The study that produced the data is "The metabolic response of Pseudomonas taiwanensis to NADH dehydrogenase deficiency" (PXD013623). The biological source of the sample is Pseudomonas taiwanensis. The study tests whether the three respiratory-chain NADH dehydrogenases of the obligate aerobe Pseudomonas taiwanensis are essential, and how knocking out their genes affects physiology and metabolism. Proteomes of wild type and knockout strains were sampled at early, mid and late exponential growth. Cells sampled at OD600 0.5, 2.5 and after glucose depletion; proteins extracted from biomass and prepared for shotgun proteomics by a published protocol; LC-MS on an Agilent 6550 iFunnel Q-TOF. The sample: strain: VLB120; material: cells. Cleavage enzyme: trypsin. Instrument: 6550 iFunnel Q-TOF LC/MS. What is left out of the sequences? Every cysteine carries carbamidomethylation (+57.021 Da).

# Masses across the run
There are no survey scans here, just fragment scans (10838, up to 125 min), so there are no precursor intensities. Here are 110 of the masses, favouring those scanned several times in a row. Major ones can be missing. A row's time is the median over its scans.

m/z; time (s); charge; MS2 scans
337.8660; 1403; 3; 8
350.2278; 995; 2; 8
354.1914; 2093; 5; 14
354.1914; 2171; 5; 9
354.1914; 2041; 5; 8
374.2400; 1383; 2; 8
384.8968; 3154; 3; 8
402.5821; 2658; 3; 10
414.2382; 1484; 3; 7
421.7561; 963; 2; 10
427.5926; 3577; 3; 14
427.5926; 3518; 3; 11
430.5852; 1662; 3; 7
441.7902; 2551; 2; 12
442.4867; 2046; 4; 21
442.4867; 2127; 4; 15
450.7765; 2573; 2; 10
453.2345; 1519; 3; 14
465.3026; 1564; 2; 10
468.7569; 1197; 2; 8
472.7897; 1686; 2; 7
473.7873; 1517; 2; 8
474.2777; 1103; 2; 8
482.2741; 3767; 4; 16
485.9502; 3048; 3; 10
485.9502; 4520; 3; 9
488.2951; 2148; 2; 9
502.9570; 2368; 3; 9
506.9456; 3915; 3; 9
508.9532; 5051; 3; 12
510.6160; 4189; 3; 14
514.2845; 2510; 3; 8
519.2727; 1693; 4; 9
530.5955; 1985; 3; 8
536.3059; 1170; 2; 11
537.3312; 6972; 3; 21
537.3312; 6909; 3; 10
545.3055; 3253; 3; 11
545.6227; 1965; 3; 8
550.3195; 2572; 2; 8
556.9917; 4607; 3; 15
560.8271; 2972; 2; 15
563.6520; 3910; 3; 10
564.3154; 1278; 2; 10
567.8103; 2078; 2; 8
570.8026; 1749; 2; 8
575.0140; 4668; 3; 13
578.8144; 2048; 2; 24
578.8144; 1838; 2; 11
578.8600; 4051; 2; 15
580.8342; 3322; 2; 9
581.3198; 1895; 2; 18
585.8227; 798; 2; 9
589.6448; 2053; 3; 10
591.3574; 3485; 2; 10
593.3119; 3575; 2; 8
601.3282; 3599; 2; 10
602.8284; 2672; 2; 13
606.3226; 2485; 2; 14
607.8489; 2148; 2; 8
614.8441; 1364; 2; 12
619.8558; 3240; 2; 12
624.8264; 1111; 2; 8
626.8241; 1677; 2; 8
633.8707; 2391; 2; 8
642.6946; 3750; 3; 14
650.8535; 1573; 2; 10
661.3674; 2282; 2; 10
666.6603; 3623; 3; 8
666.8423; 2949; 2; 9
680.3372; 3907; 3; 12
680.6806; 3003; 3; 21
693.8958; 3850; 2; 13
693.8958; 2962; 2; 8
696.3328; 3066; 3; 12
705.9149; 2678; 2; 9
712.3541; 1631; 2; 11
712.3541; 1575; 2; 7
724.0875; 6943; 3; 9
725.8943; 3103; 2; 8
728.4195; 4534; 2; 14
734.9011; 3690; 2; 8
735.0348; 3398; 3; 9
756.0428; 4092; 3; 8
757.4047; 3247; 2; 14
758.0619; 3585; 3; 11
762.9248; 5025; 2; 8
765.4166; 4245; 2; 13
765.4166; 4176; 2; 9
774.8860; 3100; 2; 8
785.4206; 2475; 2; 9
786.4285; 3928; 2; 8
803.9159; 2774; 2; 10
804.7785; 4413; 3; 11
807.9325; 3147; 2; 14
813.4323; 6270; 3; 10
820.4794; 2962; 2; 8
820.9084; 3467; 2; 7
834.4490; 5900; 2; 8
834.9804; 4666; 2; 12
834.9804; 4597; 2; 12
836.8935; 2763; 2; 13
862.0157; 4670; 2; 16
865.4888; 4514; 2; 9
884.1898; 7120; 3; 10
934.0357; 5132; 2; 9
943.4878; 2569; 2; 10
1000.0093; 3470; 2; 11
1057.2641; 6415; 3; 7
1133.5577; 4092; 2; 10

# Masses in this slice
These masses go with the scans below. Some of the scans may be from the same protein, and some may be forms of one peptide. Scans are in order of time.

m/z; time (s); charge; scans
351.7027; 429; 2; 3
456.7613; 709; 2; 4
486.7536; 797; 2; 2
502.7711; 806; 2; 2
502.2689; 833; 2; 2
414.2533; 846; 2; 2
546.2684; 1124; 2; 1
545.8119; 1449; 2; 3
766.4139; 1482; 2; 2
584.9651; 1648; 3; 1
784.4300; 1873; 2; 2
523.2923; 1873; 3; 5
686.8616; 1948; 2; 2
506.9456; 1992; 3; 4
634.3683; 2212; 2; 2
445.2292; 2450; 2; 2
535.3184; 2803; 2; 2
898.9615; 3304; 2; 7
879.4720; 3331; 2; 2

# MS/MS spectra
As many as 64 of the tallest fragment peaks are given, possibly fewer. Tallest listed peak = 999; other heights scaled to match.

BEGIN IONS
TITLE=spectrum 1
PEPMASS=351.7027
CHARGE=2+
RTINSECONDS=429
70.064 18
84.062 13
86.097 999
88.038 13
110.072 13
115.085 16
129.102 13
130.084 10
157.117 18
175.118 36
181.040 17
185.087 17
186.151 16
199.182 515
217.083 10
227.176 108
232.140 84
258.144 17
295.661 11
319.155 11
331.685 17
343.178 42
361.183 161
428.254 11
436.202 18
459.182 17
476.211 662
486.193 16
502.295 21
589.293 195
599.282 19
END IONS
Labelled peaks: no ion series assigned
Best hit: unidentified

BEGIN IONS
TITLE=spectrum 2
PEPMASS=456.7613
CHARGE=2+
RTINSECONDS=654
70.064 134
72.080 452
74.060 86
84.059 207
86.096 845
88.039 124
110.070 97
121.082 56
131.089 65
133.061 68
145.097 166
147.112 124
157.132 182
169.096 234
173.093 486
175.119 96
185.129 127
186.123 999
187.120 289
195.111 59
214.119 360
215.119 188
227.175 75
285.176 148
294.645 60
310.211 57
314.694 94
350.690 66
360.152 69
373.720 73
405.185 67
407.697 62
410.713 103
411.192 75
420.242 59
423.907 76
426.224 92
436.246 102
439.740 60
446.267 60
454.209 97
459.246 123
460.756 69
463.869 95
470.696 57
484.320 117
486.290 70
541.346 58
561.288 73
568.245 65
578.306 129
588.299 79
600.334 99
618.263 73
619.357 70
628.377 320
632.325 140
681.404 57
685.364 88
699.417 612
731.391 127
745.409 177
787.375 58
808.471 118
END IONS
Labelled peaks: {"175.12": "y1", "484.32": "y4", "541.35": "y5", "628.38": "y6", "314.69": "y6^2+", "699.42": "y7", "214.12": "b2", "681.40": "y7-18", "186.12": "a2", "310.21": "internal PLV", "70.06": "imm(P)", "72.08": "imm(V)", "86.10": "imm(L/I)"}
Best hit: NVASGPLVR (98%)

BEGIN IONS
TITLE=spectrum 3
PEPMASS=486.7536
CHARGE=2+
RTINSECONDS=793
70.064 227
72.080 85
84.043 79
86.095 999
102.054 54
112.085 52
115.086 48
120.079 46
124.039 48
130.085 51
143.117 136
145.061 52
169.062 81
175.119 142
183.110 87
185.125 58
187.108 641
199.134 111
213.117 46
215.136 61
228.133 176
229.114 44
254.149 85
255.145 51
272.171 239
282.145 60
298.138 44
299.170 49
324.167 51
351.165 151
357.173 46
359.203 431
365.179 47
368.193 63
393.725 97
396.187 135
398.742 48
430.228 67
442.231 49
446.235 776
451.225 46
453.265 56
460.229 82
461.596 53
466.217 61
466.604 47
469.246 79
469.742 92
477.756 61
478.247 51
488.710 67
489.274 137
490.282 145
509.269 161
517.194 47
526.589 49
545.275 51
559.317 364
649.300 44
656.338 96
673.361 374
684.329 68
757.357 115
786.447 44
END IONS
Labelled peaks: {"175.12": "y1", "272.17": "y2", "359.20": "y3", "446.24": "y4", "559.32": "y5", "673.36": "y6", "786.45": "y7", "393.73": "y7^2+", "255.15": "y2-17", "656.34": "y6-17", "169.06": "b2-18", "282.15": "b3-18", "396.19": "b4-18", "509.27": "b5-18", "102.05": "a1", "477.76": "precursor-18^2+", "478.25": "precursor-17^2+", "228.13": "internal LN", "70.06": "imm(P)", "84.04": "imm(E-18)", "86.10": "imm(L/I)", "112.09": "imm(R-17)"}
Best hit: EGLNLSSPR (99%)

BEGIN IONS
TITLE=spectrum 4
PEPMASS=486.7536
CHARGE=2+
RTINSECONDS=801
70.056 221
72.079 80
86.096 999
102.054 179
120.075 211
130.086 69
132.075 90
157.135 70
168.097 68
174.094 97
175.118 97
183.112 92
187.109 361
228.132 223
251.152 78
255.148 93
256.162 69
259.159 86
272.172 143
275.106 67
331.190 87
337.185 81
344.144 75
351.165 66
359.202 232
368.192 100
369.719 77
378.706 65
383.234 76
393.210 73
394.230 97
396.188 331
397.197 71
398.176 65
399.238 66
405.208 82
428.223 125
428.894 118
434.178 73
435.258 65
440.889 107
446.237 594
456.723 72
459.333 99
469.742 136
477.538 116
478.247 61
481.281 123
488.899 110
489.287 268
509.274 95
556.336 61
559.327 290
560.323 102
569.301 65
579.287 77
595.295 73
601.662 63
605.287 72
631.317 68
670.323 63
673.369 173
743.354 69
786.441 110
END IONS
The same precursor as scan 3 and at about the same time. Recurring here: scan 3's y1, y2, y3, y4, y5, y6 and y7.
Labelled peaks: {"175.12": "y1", "272.17": "y2", "359.20": "y3", "446.24": "y4", "559.33": "y5", "673.37": "y6", "337.19": "y6^2+", "786.44": "y7", "255.15": "y2-17", "428.22": "y4-18", "396.19": "b4-18", "509.27": "b5-18", "102.05": "a1", "478.25": "precursor-17^2+", "228.13": "internal LN", "86.10": "imm(L/I)"}
Best hit: EGLNLSSPR (99%)

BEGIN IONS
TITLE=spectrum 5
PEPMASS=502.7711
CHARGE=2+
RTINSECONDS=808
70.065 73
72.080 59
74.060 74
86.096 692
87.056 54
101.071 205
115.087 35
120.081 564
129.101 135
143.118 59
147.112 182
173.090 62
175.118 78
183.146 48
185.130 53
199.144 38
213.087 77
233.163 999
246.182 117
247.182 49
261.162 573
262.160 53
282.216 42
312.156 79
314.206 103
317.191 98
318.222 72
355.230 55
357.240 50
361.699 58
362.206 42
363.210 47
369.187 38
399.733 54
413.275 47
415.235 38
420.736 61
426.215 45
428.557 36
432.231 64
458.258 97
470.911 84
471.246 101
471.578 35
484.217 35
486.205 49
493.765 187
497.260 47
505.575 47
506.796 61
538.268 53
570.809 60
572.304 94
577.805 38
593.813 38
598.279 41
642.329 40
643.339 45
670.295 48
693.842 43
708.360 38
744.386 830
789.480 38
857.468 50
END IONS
Labelled peaks: {"147.11": "y1", "246.18": "y2", "458.26": "y4", "572.30": "y5", "643.34": "y6", "744.39": "y7", "857.47": "y8", "261.16": "b2", "362.21": "b3", "129.10": "y1-18", "415.24": "b4-18", "233.16": "a2", "493.77": "precursor-18^2+", "173.09": "internal TA", "213.09": "internal PD", "312.16": "internal PDV", "70.07": "imm(P)", "72.08": "imm(V)", "74.06": "imm(T)", "86.10": "imm(L/I)", "87.06": "imm(N)", "120.08": "imm(F)"}
Best hit: FITANPDVK (99%)

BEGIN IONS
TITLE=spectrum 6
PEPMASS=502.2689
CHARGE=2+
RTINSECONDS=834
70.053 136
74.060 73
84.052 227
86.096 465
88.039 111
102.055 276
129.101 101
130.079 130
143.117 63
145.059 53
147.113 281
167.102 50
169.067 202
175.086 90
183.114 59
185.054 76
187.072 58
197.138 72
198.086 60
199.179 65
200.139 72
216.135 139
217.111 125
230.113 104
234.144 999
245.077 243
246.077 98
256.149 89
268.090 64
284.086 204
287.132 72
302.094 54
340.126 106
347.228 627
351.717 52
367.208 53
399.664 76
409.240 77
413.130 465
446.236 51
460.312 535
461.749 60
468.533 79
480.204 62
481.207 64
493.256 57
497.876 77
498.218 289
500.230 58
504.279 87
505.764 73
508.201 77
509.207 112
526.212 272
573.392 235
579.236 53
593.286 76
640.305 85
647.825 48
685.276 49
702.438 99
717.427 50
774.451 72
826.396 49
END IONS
Labelled peaks: {"147.11": "y1", "234.14": "y2", "347.23": "y3", "460.31": "y4", "573.39": "y5", "702.44": "y6", "351.72": "y6^2+", "409.24": "y7^2+", "187.07": "b2", "302.09": "b3", "129.10": "y1-18", "216.14": "y2-18", "284.09": "b3-18", "413.13": "b4-18", "526.21": "b5-18", "102.06": "a1", "493.26": "precursor-18^2+", "245.08": "internal DE", "86.10": "imm(L/I)", "88.04": "imm(D)"}
Best hit: EGDEIIISK (99%)

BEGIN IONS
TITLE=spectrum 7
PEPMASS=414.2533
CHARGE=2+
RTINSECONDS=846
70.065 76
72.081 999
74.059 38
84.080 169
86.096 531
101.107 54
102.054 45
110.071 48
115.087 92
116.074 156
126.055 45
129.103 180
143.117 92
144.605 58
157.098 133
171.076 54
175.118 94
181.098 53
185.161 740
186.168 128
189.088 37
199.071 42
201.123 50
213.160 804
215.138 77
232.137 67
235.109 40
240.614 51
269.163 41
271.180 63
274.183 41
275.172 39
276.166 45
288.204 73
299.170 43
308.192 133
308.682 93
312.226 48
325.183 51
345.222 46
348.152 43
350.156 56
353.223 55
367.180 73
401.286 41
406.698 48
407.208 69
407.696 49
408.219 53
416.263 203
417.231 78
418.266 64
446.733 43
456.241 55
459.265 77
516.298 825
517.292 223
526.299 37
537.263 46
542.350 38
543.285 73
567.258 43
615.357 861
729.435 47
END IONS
Labelled peaks: {"175.12": "y1", "232.14": "y2", "345.22": "y3", "459.27": "y5", "615.36": "y7", "213.16": "b2", "312.23": "b3", "129.10": "internal VG-28", "157.10": "internal VG", "72.08": "imm(V)", "86.10": "imm(L/I)"}
Best hit: VLVGGGLGR (99%)

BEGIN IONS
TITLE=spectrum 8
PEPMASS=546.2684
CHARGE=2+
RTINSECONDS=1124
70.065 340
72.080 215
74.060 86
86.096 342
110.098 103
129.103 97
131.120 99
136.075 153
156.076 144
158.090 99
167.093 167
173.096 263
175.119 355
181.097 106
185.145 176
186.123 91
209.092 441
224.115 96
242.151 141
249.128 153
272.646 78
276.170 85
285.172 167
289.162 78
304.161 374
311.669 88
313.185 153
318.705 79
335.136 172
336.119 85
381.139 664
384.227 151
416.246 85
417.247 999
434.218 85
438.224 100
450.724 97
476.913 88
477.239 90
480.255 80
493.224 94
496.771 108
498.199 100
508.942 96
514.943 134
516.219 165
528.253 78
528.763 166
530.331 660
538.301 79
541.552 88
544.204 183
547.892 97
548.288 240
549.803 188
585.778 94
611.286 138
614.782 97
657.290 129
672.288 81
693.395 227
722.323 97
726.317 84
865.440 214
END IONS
Labelled peaks: {"175.12": "y1", "304.16": "y2", "417.25": "y3", "530.33": "y4", "693.40": "y5", "865.44": "y7", "158.09": "y1-17", "209.09": "b2-18", "381.14": "b4-18", "544.20": "b5-18", "657.29": "b6-18", "336.12": "internal GDY", "70.07": "imm(P)", "86.10": "imm(L/I)", "136.08": "imm(Y)"}
Best hit: EPGDYLIER (98%)

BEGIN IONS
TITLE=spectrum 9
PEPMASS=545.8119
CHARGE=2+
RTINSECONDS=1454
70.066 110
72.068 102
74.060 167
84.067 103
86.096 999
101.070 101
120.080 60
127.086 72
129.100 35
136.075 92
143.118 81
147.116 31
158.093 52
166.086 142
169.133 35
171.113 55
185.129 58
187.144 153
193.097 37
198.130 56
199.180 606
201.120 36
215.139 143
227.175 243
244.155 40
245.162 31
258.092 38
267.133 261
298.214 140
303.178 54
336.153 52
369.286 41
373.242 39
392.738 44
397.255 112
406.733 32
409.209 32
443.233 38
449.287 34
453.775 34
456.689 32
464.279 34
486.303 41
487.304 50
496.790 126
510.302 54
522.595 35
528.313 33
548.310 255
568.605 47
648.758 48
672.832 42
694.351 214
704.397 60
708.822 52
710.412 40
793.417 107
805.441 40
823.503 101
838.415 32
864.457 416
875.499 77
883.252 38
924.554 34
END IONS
Labelled peaks: {"303.18": "y2", "694.35": "y5", "793.42": "y6", "864.46": "y7", "227.18": "b2", "298.21": "b3", "158.09": "y1-17", "199.18": "a2", "143.12": "internal AV-28", "171.11": "internal AV", "185.13": "internal IA", "86.10": "imm(L/I)", "101.07": "imm(Q)", "136.08": "imm(Y)"}
Best hit: LIAVYVEQR (98%)

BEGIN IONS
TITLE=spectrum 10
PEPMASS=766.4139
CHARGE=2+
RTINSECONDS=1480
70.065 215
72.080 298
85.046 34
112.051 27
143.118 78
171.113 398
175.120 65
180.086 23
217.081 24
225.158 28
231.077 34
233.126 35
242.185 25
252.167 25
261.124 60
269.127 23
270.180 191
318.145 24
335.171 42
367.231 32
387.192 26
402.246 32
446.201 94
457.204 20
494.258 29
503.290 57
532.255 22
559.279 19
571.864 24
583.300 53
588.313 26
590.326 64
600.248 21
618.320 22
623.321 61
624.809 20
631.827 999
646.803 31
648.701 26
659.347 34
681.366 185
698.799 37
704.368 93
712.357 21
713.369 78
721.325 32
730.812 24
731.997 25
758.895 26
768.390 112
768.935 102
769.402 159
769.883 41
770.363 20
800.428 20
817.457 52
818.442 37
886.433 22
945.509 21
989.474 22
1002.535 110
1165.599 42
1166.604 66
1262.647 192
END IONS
Labelled peaks: {"175.12": "y1", "402.25": "y3", "503.29": "y4", "590.33": "y5", "704.37": "y6", "817.46": "y7", "945.51": "y8", "1002.54": "y9", "1165.60": "y10", "583.30": "y10^2+", "1262.65": "y11", "631.83": "y11^2+", "681.37": "y12^2+", "171.11": "b2", "270.18": "b3", "367.23": "b4", "800.43": "y7-17", "623.32": "y11-17^2+", "252.17": "b3-18", "143.12": "a2", "242.19": "a3", "233.13": "internal PY-28", "261.12": "internal PY", "318.15": "internal PYG", "446.20": "internal PYGQ", "70.07": "imm(P)", "72.08": "imm(V)"}
Best hit: VAVPYGQLNSTQVR (99%)

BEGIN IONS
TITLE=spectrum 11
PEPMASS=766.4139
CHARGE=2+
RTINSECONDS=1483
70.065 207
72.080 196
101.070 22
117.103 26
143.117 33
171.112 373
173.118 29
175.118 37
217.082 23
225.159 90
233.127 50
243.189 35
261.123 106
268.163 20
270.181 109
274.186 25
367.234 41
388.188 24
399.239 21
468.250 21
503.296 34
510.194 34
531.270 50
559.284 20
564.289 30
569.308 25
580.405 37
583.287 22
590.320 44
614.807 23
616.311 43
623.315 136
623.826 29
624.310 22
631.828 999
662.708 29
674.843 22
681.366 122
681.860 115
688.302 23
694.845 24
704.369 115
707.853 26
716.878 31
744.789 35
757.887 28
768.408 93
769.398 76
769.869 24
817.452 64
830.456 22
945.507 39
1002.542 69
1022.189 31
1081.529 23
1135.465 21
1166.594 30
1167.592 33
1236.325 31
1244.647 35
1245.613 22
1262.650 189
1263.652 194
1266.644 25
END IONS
The same precursor as scan 10 and at about the same time. Shared peaks include that scan's y5, y6, y7, y8, y9, y11, y11^2+ and y12^2+.
Labelled peaks: {"175.12": "y1", "274.19": "y2", "503.30": "y4", "590.32": "y5", "704.37": "y6", "817.45": "y7", "945.51": "y8", "1002.54": "y9", "1262.65": "y11", "631.83": "y11^2+", "681.37": "y12^2+", "716.88": "y13^2+", "171.11": "b2", "270.18": "b3", "367.23": "b4", "1244.65": "y11-18", "1245.61": "y11-17", "623.32": "y11-17^2+", "569.31": "b6-18", "143.12": "a2", "757.89": "precursor-17^2+", "233.13": "internal PY-28", "261.12": "internal PY", "268.16": "internal AVP", "559.28": "internal PYGQL", "70.07": "imm(P)", "72.08": "imm(V)", "101.07": "imm(Q)", "1263.65": "y11 isotope"}
Best hit: VAVPYGQLNSTQVR (99%)

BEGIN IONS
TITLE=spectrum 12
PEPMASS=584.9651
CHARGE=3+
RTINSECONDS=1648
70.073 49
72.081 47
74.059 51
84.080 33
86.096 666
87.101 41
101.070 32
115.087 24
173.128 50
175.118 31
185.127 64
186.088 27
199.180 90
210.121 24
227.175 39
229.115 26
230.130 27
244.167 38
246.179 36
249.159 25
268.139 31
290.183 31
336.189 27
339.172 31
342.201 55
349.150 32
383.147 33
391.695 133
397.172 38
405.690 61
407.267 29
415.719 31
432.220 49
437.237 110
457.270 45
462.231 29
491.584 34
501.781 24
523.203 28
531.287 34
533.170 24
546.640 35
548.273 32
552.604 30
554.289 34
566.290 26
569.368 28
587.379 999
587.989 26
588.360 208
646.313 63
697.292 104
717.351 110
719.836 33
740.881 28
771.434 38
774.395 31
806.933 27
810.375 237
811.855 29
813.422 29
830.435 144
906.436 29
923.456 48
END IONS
Labelled peaks: {"175.12": "y1", "432.22": "y3", "531.29": "y4", "646.31": "y5", "717.35": "y6", "830.44": "y7", "415.72": "y7^2+", "697.29": "b6", "349.15": "b6^2+", "810.38": "b7", "405.69": "b7^2+", "923.46": "b8", "462.23": "b8^2+", "554.29": "b10^2+", "774.40": "y13-17^2+", "906.44": "b8-17", "74.06": "a1", "185.13": "internal LA", "199.18": "internal II-28", "227.18": "internal II", "72.08": "imm(V)", "86.10": "imm(L/I)", "101.07": "imm(Q)", "87.10": "imm(L/I) isotope"}
Best hit: TSHEQNIILADVEQR (99%)

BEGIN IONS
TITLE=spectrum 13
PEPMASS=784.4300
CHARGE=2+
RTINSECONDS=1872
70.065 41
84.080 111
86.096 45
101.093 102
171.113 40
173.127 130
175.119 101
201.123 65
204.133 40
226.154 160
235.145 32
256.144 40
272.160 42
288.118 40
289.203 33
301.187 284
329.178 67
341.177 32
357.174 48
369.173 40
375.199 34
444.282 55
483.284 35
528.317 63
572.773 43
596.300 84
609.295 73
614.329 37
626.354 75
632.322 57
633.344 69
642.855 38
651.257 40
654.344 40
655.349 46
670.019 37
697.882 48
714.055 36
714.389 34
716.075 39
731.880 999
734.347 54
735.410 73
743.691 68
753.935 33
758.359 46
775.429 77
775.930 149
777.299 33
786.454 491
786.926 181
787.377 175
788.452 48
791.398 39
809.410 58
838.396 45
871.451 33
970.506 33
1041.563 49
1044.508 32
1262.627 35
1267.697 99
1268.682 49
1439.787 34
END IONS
Labelled peaks: {"204.13": "y2", "301.19": "y3", "528.32": "y5", "758.36": "y7", "871.45": "y8", "970.51": "y9", "1439.79": "y14", "226.15": "b2", "1267.70": "b12", "775.43": "precursor-18^2+", "775.93": "precursor-17^2+", "272.16": "internal GTL", "357.17": "internal PTGT", "70.07": "imm(P)", "84.08": "imm(K-17)", "86.10": "imm(L/I)"}
Best hit: KPTGTLVLDDLNPGK (99%)

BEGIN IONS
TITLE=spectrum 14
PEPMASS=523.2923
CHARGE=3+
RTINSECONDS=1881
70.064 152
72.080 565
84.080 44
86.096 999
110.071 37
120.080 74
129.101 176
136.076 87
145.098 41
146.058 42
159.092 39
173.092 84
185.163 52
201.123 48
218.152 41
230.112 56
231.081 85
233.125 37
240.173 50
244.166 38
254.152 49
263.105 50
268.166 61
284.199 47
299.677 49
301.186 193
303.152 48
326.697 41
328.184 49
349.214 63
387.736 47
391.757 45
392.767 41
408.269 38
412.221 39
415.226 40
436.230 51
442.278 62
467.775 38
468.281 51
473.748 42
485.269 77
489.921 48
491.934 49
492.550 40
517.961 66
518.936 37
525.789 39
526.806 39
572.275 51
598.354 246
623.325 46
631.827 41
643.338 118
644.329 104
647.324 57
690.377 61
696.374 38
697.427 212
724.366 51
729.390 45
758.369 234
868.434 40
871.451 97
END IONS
Same neutral mass as scan 13, in a different charge state and at about the same time. Shared peaks include scan 13's y3, y7 and y8.
Labelled peaks: {"301.19": "y3", "415.23": "y4", "643.34": "y6", "758.37": "y7", "871.45": "y8", "436.23": "y8^2+", "485.27": "b5", "598.35": "b6", "299.68": "b6^2+", "697.43": "b7", "349.21": "b7^2+", "129.10": "y1-18", "328.18": "internal VLD", "70.06": "imm(P)", "72.08": "imm(V)", "84.08": "imm(K-17)", "86.10": "imm(L/I)"}
Best hit: KPTGTLVLDDLNPGK (99%)

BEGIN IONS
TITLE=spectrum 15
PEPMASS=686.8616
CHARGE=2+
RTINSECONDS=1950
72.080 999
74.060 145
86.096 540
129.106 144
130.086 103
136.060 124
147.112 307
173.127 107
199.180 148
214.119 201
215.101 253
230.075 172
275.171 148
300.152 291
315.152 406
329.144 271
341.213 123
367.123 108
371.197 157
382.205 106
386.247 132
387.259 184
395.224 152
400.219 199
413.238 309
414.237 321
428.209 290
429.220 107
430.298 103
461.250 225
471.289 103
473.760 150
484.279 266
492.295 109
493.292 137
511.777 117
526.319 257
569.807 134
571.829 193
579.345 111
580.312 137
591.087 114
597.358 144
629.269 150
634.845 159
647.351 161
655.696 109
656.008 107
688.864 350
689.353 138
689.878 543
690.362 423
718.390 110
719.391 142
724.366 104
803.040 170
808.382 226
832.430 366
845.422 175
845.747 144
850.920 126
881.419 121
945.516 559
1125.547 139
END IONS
Labelled peaks: {"147.11": "y1", "275.17": "y2", "461.25": "y3", "647.35": "y5", "718.39": "y6", "832.43": "y7", "945.52": "y8", "215.10": "b2", "329.14": "b4", "428.21": "b5", "130.09": "y1-17", "400.22": "a5", "214.12": "internal GGV", "230.08": "internal DGG", "72.08": "imm(V)", "86.10": "imm(L/I)"}
Best hit: VDGGVLNASVWQK (99%)

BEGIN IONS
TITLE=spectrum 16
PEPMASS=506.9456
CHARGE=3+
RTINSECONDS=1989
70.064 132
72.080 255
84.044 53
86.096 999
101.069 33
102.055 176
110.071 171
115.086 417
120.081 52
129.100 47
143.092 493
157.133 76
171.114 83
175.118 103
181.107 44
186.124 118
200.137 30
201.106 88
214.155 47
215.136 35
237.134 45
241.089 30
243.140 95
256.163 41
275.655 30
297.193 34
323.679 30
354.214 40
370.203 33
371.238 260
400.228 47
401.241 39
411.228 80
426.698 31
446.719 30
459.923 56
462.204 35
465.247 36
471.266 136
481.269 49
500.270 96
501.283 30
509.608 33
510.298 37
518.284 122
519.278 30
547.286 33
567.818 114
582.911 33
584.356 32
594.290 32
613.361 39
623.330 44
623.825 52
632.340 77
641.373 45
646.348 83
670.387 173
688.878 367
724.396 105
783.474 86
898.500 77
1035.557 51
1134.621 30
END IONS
Labelled peaks: {"175.12": "y1", "371.24": "y3", "186.12": "y3^2+", "613.36": "y5", "670.39": "y6", "783.47": "y7", "898.50": "y8", "1035.56": "y9", "518.28": "y9^2+", "1134.62": "y10", "567.82": "y10^2+", "632.34": "y11^2+", "688.88": "y12^2+", "724.40": "y13^2+", "256.16": "b3", "623.33": "b12^2+", "354.21": "y3-17", "623.83": "y11-17^2+", "501.28": "b10-18^2+", "115.09": "a2", "171.11": "internal IG", "237.13": "internal VH", "465.25": "internal VHDI", "70.06": "imm(P)", "72.08": "imm(V)", "84.04": "imm(E-18)", "86.10": "imm(L/I)", "102.06": "imm(E)", "110.07": "imm(H)"}
Best hit: AAIEVHDIGLEPVR (99%)

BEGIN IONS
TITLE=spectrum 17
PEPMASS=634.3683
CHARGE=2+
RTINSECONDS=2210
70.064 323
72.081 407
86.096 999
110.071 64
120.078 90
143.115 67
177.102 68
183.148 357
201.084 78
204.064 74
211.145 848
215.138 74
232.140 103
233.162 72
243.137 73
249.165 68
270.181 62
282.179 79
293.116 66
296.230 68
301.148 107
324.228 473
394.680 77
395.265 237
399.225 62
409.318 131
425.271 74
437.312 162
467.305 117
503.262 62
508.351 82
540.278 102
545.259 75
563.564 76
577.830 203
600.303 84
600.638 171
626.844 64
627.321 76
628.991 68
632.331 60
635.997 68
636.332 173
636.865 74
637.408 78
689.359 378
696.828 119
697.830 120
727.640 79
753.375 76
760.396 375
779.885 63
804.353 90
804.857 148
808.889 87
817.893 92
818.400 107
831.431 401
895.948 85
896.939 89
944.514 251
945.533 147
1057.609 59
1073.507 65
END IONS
Labelled peaks: {"232.14": "y2", "632.33": "y6", "689.36": "y7", "760.40": "y8", "831.43": "y9", "944.51": "y10", "1057.61": "y11", "577.83": "y12^2+", "211.15": "b2", "324.23": "b3", "437.31": "b4", "508.35": "b5", "183.15": "a2", "296.23": "a3", "409.32": "a4", "215.14": "internal IT", "395.27": "internal PIIA", "70.06": "imm(P)", "86.10": "imm(L/I)"}
Best hit: LPIIAAGGITEGR (99%)

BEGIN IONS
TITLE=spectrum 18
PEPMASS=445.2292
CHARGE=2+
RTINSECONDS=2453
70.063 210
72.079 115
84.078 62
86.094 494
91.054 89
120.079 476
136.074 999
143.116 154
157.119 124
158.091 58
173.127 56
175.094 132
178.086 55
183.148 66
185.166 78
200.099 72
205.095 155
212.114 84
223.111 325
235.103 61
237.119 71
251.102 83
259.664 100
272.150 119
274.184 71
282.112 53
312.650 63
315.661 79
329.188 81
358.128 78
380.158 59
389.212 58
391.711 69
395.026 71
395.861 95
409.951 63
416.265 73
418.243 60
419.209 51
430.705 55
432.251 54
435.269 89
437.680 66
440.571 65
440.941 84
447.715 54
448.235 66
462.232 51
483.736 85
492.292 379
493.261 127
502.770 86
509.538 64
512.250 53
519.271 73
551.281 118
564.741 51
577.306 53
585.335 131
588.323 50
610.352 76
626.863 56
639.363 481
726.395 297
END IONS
Labelled peaks: {"435.27": "y3", "492.29": "y4", "639.36": "y5", "726.40": "y6", "251.10": "b2", "158.09": "y1-17", "418.24": "y3-17", "380.16": "b3-18", "223.11": "a2", "205.10": "internal FG", "86.09": "imm(L/I)", "120.08": "imm(F)", "136.07": "imm(Y)"}
Best hit: YSFGFLR (98%)

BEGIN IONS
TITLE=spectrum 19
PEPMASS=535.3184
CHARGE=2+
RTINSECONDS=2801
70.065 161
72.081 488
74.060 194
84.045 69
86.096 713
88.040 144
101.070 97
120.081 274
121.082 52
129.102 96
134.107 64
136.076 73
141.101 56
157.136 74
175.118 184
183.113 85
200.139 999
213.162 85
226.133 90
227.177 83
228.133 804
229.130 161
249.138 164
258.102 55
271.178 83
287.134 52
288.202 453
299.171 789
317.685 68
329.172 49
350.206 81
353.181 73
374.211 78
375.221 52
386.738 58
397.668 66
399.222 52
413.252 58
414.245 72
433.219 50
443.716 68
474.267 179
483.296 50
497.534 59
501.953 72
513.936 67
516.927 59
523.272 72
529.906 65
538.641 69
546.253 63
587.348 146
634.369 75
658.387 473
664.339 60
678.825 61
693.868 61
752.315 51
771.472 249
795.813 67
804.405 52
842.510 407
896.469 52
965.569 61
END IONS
Labelled peaks: {"175.12": "y1", "288.20": "y2", "474.27": "y4", "587.35": "y5", "658.39": "y6", "771.47": "y7", "842.51": "y8", "228.13": "b2", "299.17": "b3", "483.30": "b5", "200.14": "a2", "271.18": "a3", "86.10": "imm(L/I)", "88.04": "imm(D)"}
Best hit: NLAIAIADLR (99%)

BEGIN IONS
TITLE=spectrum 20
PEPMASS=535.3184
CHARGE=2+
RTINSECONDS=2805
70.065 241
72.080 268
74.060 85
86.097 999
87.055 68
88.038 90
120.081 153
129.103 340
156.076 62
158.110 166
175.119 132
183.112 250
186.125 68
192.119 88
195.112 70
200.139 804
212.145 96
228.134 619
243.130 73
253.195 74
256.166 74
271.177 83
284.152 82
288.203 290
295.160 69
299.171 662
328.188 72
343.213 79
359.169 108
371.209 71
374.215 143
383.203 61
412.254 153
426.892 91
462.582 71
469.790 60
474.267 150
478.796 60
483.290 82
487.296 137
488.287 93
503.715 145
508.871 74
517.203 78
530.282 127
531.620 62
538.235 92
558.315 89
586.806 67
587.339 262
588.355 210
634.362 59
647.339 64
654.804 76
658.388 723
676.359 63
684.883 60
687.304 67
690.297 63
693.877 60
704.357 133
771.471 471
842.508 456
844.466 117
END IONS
The same precursor as scan 19 and at about the same time. The peaks in common include that scan's b3, b5, y1, y2, y4, y6, y7 and y8.
Labelled peaks: {"175.12": "y1", "288.20": "y2", "474.27": "y4", "658.39": "y6", "771.47": "y7", "842.51": "y8", "228.13": "b2", "299.17": "b3", "412.25": "b4", "483.29": "b5", "469.79": "y9-17^2+", "87.06": "a1", "200.14": "a2", "271.18": "a3", "256.17": "internal AIA", "86.10": "imm(L/I)", "88.04": "imm(D)"}
Best hit: NLAIAIADLR (99%)

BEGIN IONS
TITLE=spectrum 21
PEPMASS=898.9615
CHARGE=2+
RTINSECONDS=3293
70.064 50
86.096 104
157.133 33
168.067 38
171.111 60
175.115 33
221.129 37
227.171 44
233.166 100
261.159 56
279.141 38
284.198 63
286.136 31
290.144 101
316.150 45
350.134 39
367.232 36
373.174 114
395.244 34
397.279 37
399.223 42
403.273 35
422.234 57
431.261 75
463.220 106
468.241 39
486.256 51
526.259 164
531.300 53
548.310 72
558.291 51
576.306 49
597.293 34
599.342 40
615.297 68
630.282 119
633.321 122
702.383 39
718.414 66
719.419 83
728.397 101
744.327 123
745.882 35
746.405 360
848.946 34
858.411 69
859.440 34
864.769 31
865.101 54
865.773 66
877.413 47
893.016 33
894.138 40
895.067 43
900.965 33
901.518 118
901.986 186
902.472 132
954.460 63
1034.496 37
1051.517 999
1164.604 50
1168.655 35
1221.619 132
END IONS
Labelled peaks: {"290.14": "y2", "630.28": "y5", "744.33": "y6", "954.46": "y8", "1051.52": "y9", "526.26": "y9^2+", "1164.60": "y10", "1221.62": "y11", "261.16": "b2", "463.22": "b4", "576.31": "b5", "633.32": "b6", "746.41": "b7", "1034.50": "y9-17", "558.29": "b5-18", "728.40": "b7-18", "233.17": "a2", "548.31": "a5", "718.41": "a7", "171.11": "internal IG", "284.20": "internal IGL", "286.14": "internal DIG", "316.15": "internal SDI", "350.13": "internal FSD", "373.17": "internal SDIG", "399.22": "internal DIGL", "70.06": "imm(P)", "86.10": "imm(L/I)"}
Best hit: LFSDIGLPPINPQDDR (99%)

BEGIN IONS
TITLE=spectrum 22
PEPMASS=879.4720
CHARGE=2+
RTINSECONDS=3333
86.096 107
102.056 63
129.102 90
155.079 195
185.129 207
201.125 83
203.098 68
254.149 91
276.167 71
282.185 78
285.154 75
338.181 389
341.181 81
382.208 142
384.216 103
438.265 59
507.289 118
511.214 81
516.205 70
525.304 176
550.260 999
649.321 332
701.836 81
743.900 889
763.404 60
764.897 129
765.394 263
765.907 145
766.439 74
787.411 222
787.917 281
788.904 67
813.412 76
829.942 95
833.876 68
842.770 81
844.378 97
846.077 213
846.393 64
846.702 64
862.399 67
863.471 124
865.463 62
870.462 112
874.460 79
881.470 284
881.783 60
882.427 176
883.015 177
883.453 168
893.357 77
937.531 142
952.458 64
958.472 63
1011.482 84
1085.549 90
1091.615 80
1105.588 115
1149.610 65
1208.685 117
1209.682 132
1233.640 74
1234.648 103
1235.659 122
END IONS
Labelled peaks: {"338.18": "y2", "550.26": "y4", "649.32": "y5", "863.47": "y7", "1105.59": "y9", "1233.64": "y10", "743.90": "y13^2+", "787.41": "y14^2+", "185.13": "b2", "525.30": "b6", "766.44": "b8", "1208.69": "b12", "254.15": "b3-18", "507.29": "b6-18", "1091.62": "b11-18", "870.46": "precursor-18^2+", "155.08": "internal PG", "201.13": "internal LS", "285.15": "internal GVQ", "341.18": "internal SPGV", "382.21": "internal PGVQ", "86.10": "imm(L/I)", "102.06": "imm(E)", "787.92": "y14^2+ isotope", "1209.68": "b12 isotope", "1234.65": "y10 isotope", "1235.66": "y10 2nd isotope"}
Best hit: ALSPGVQLETLVPDYR (99%)

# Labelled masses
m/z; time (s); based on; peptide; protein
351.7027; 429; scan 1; unassigned; -
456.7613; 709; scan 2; NVASGPLVR; lipA
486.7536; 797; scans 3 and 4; EGLNLSSPR; pgl
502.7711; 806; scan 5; FITANPDVK; Selenate ABC transporter substrate-binding protein (A0ABR6V493)
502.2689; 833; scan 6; EGDEIIISK; Ferredoxin--NADP reductase (A0A7L9GM83)
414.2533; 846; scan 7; VLVGGGLGR; Nitrite/sulfite reductase (A0A7L9GAD0)
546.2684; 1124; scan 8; EPGDYLIER; Ferredoxin--NADP reductase (A0A7L9GM83)
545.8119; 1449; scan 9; LIAVYVEQR; Nitrite/sulfite reductase (A0A7L9GAD0)
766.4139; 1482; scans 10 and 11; VAVPYGQLNSTQVR; a variant or close relative of Nitrite/sulfite reductase (A0A7L9GAD0)
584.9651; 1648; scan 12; TSHEQNIILADVEQR; Nitrite/sulfite reductase (A0A7L9GAD0)
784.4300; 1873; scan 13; KPTGTLVLDDLNPGK; Ferredoxin--NADP reductase (A0A7L9GM83)
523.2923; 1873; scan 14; KPTGTLVLDDLNPGK; Ferredoxin--NADP reductase (A0A7L9GM83)
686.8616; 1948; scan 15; VDGGVLNASVWQK; Selenate ABC transporter substrate-binding protein (A0ABR6V493)
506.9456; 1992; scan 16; AAIEVHDIGLEPVR; Nitrite/sulfite reductase (A0A7L9GAD0)
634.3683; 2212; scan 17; LPIIAAGGITEGR; pyrD
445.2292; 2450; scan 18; YSFGFLR; Nitrite/sulfite reductase (A0A7L9GAD0)
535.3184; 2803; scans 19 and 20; NLAIAIADLR; lipA
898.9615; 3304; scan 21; LFSDIGLPPINPQDDR; Ferredoxin--NADP reductase (A0A7L9GM83)
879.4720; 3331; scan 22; ALSPGVQLETLVPDYR; lipA

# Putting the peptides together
- Scans 2, 19, 20 and 22: 3 peptides of Lipoyl synthase (lipA, A0ABR6VCL6). These scans cover residues 124-133, 164-179 and 304-312 of its 328 residues.
- Scans 5 and 15: 2 peptides of Selenate ABC transporter substrate-binding protein (HU747_06900, A0ABR6V493). These scans cover residues 115-123 and 184-196 of its 284 residues.
- Scans 6, 8, 13, 14 and 21: 4 peptides of Ferredoxin--NADP reductase (ICN73_12415, A0A7L9GM83). These scans cover residues 86-109, 201-216 and 246-254 of its 259 residues.
- Scans 7, 9, 10, 11, 12, 16 and 18: 6 peptides of Nitrite/sulfite reductase (ICN73_15940, A0A7L9GAD0) or of its close relatives.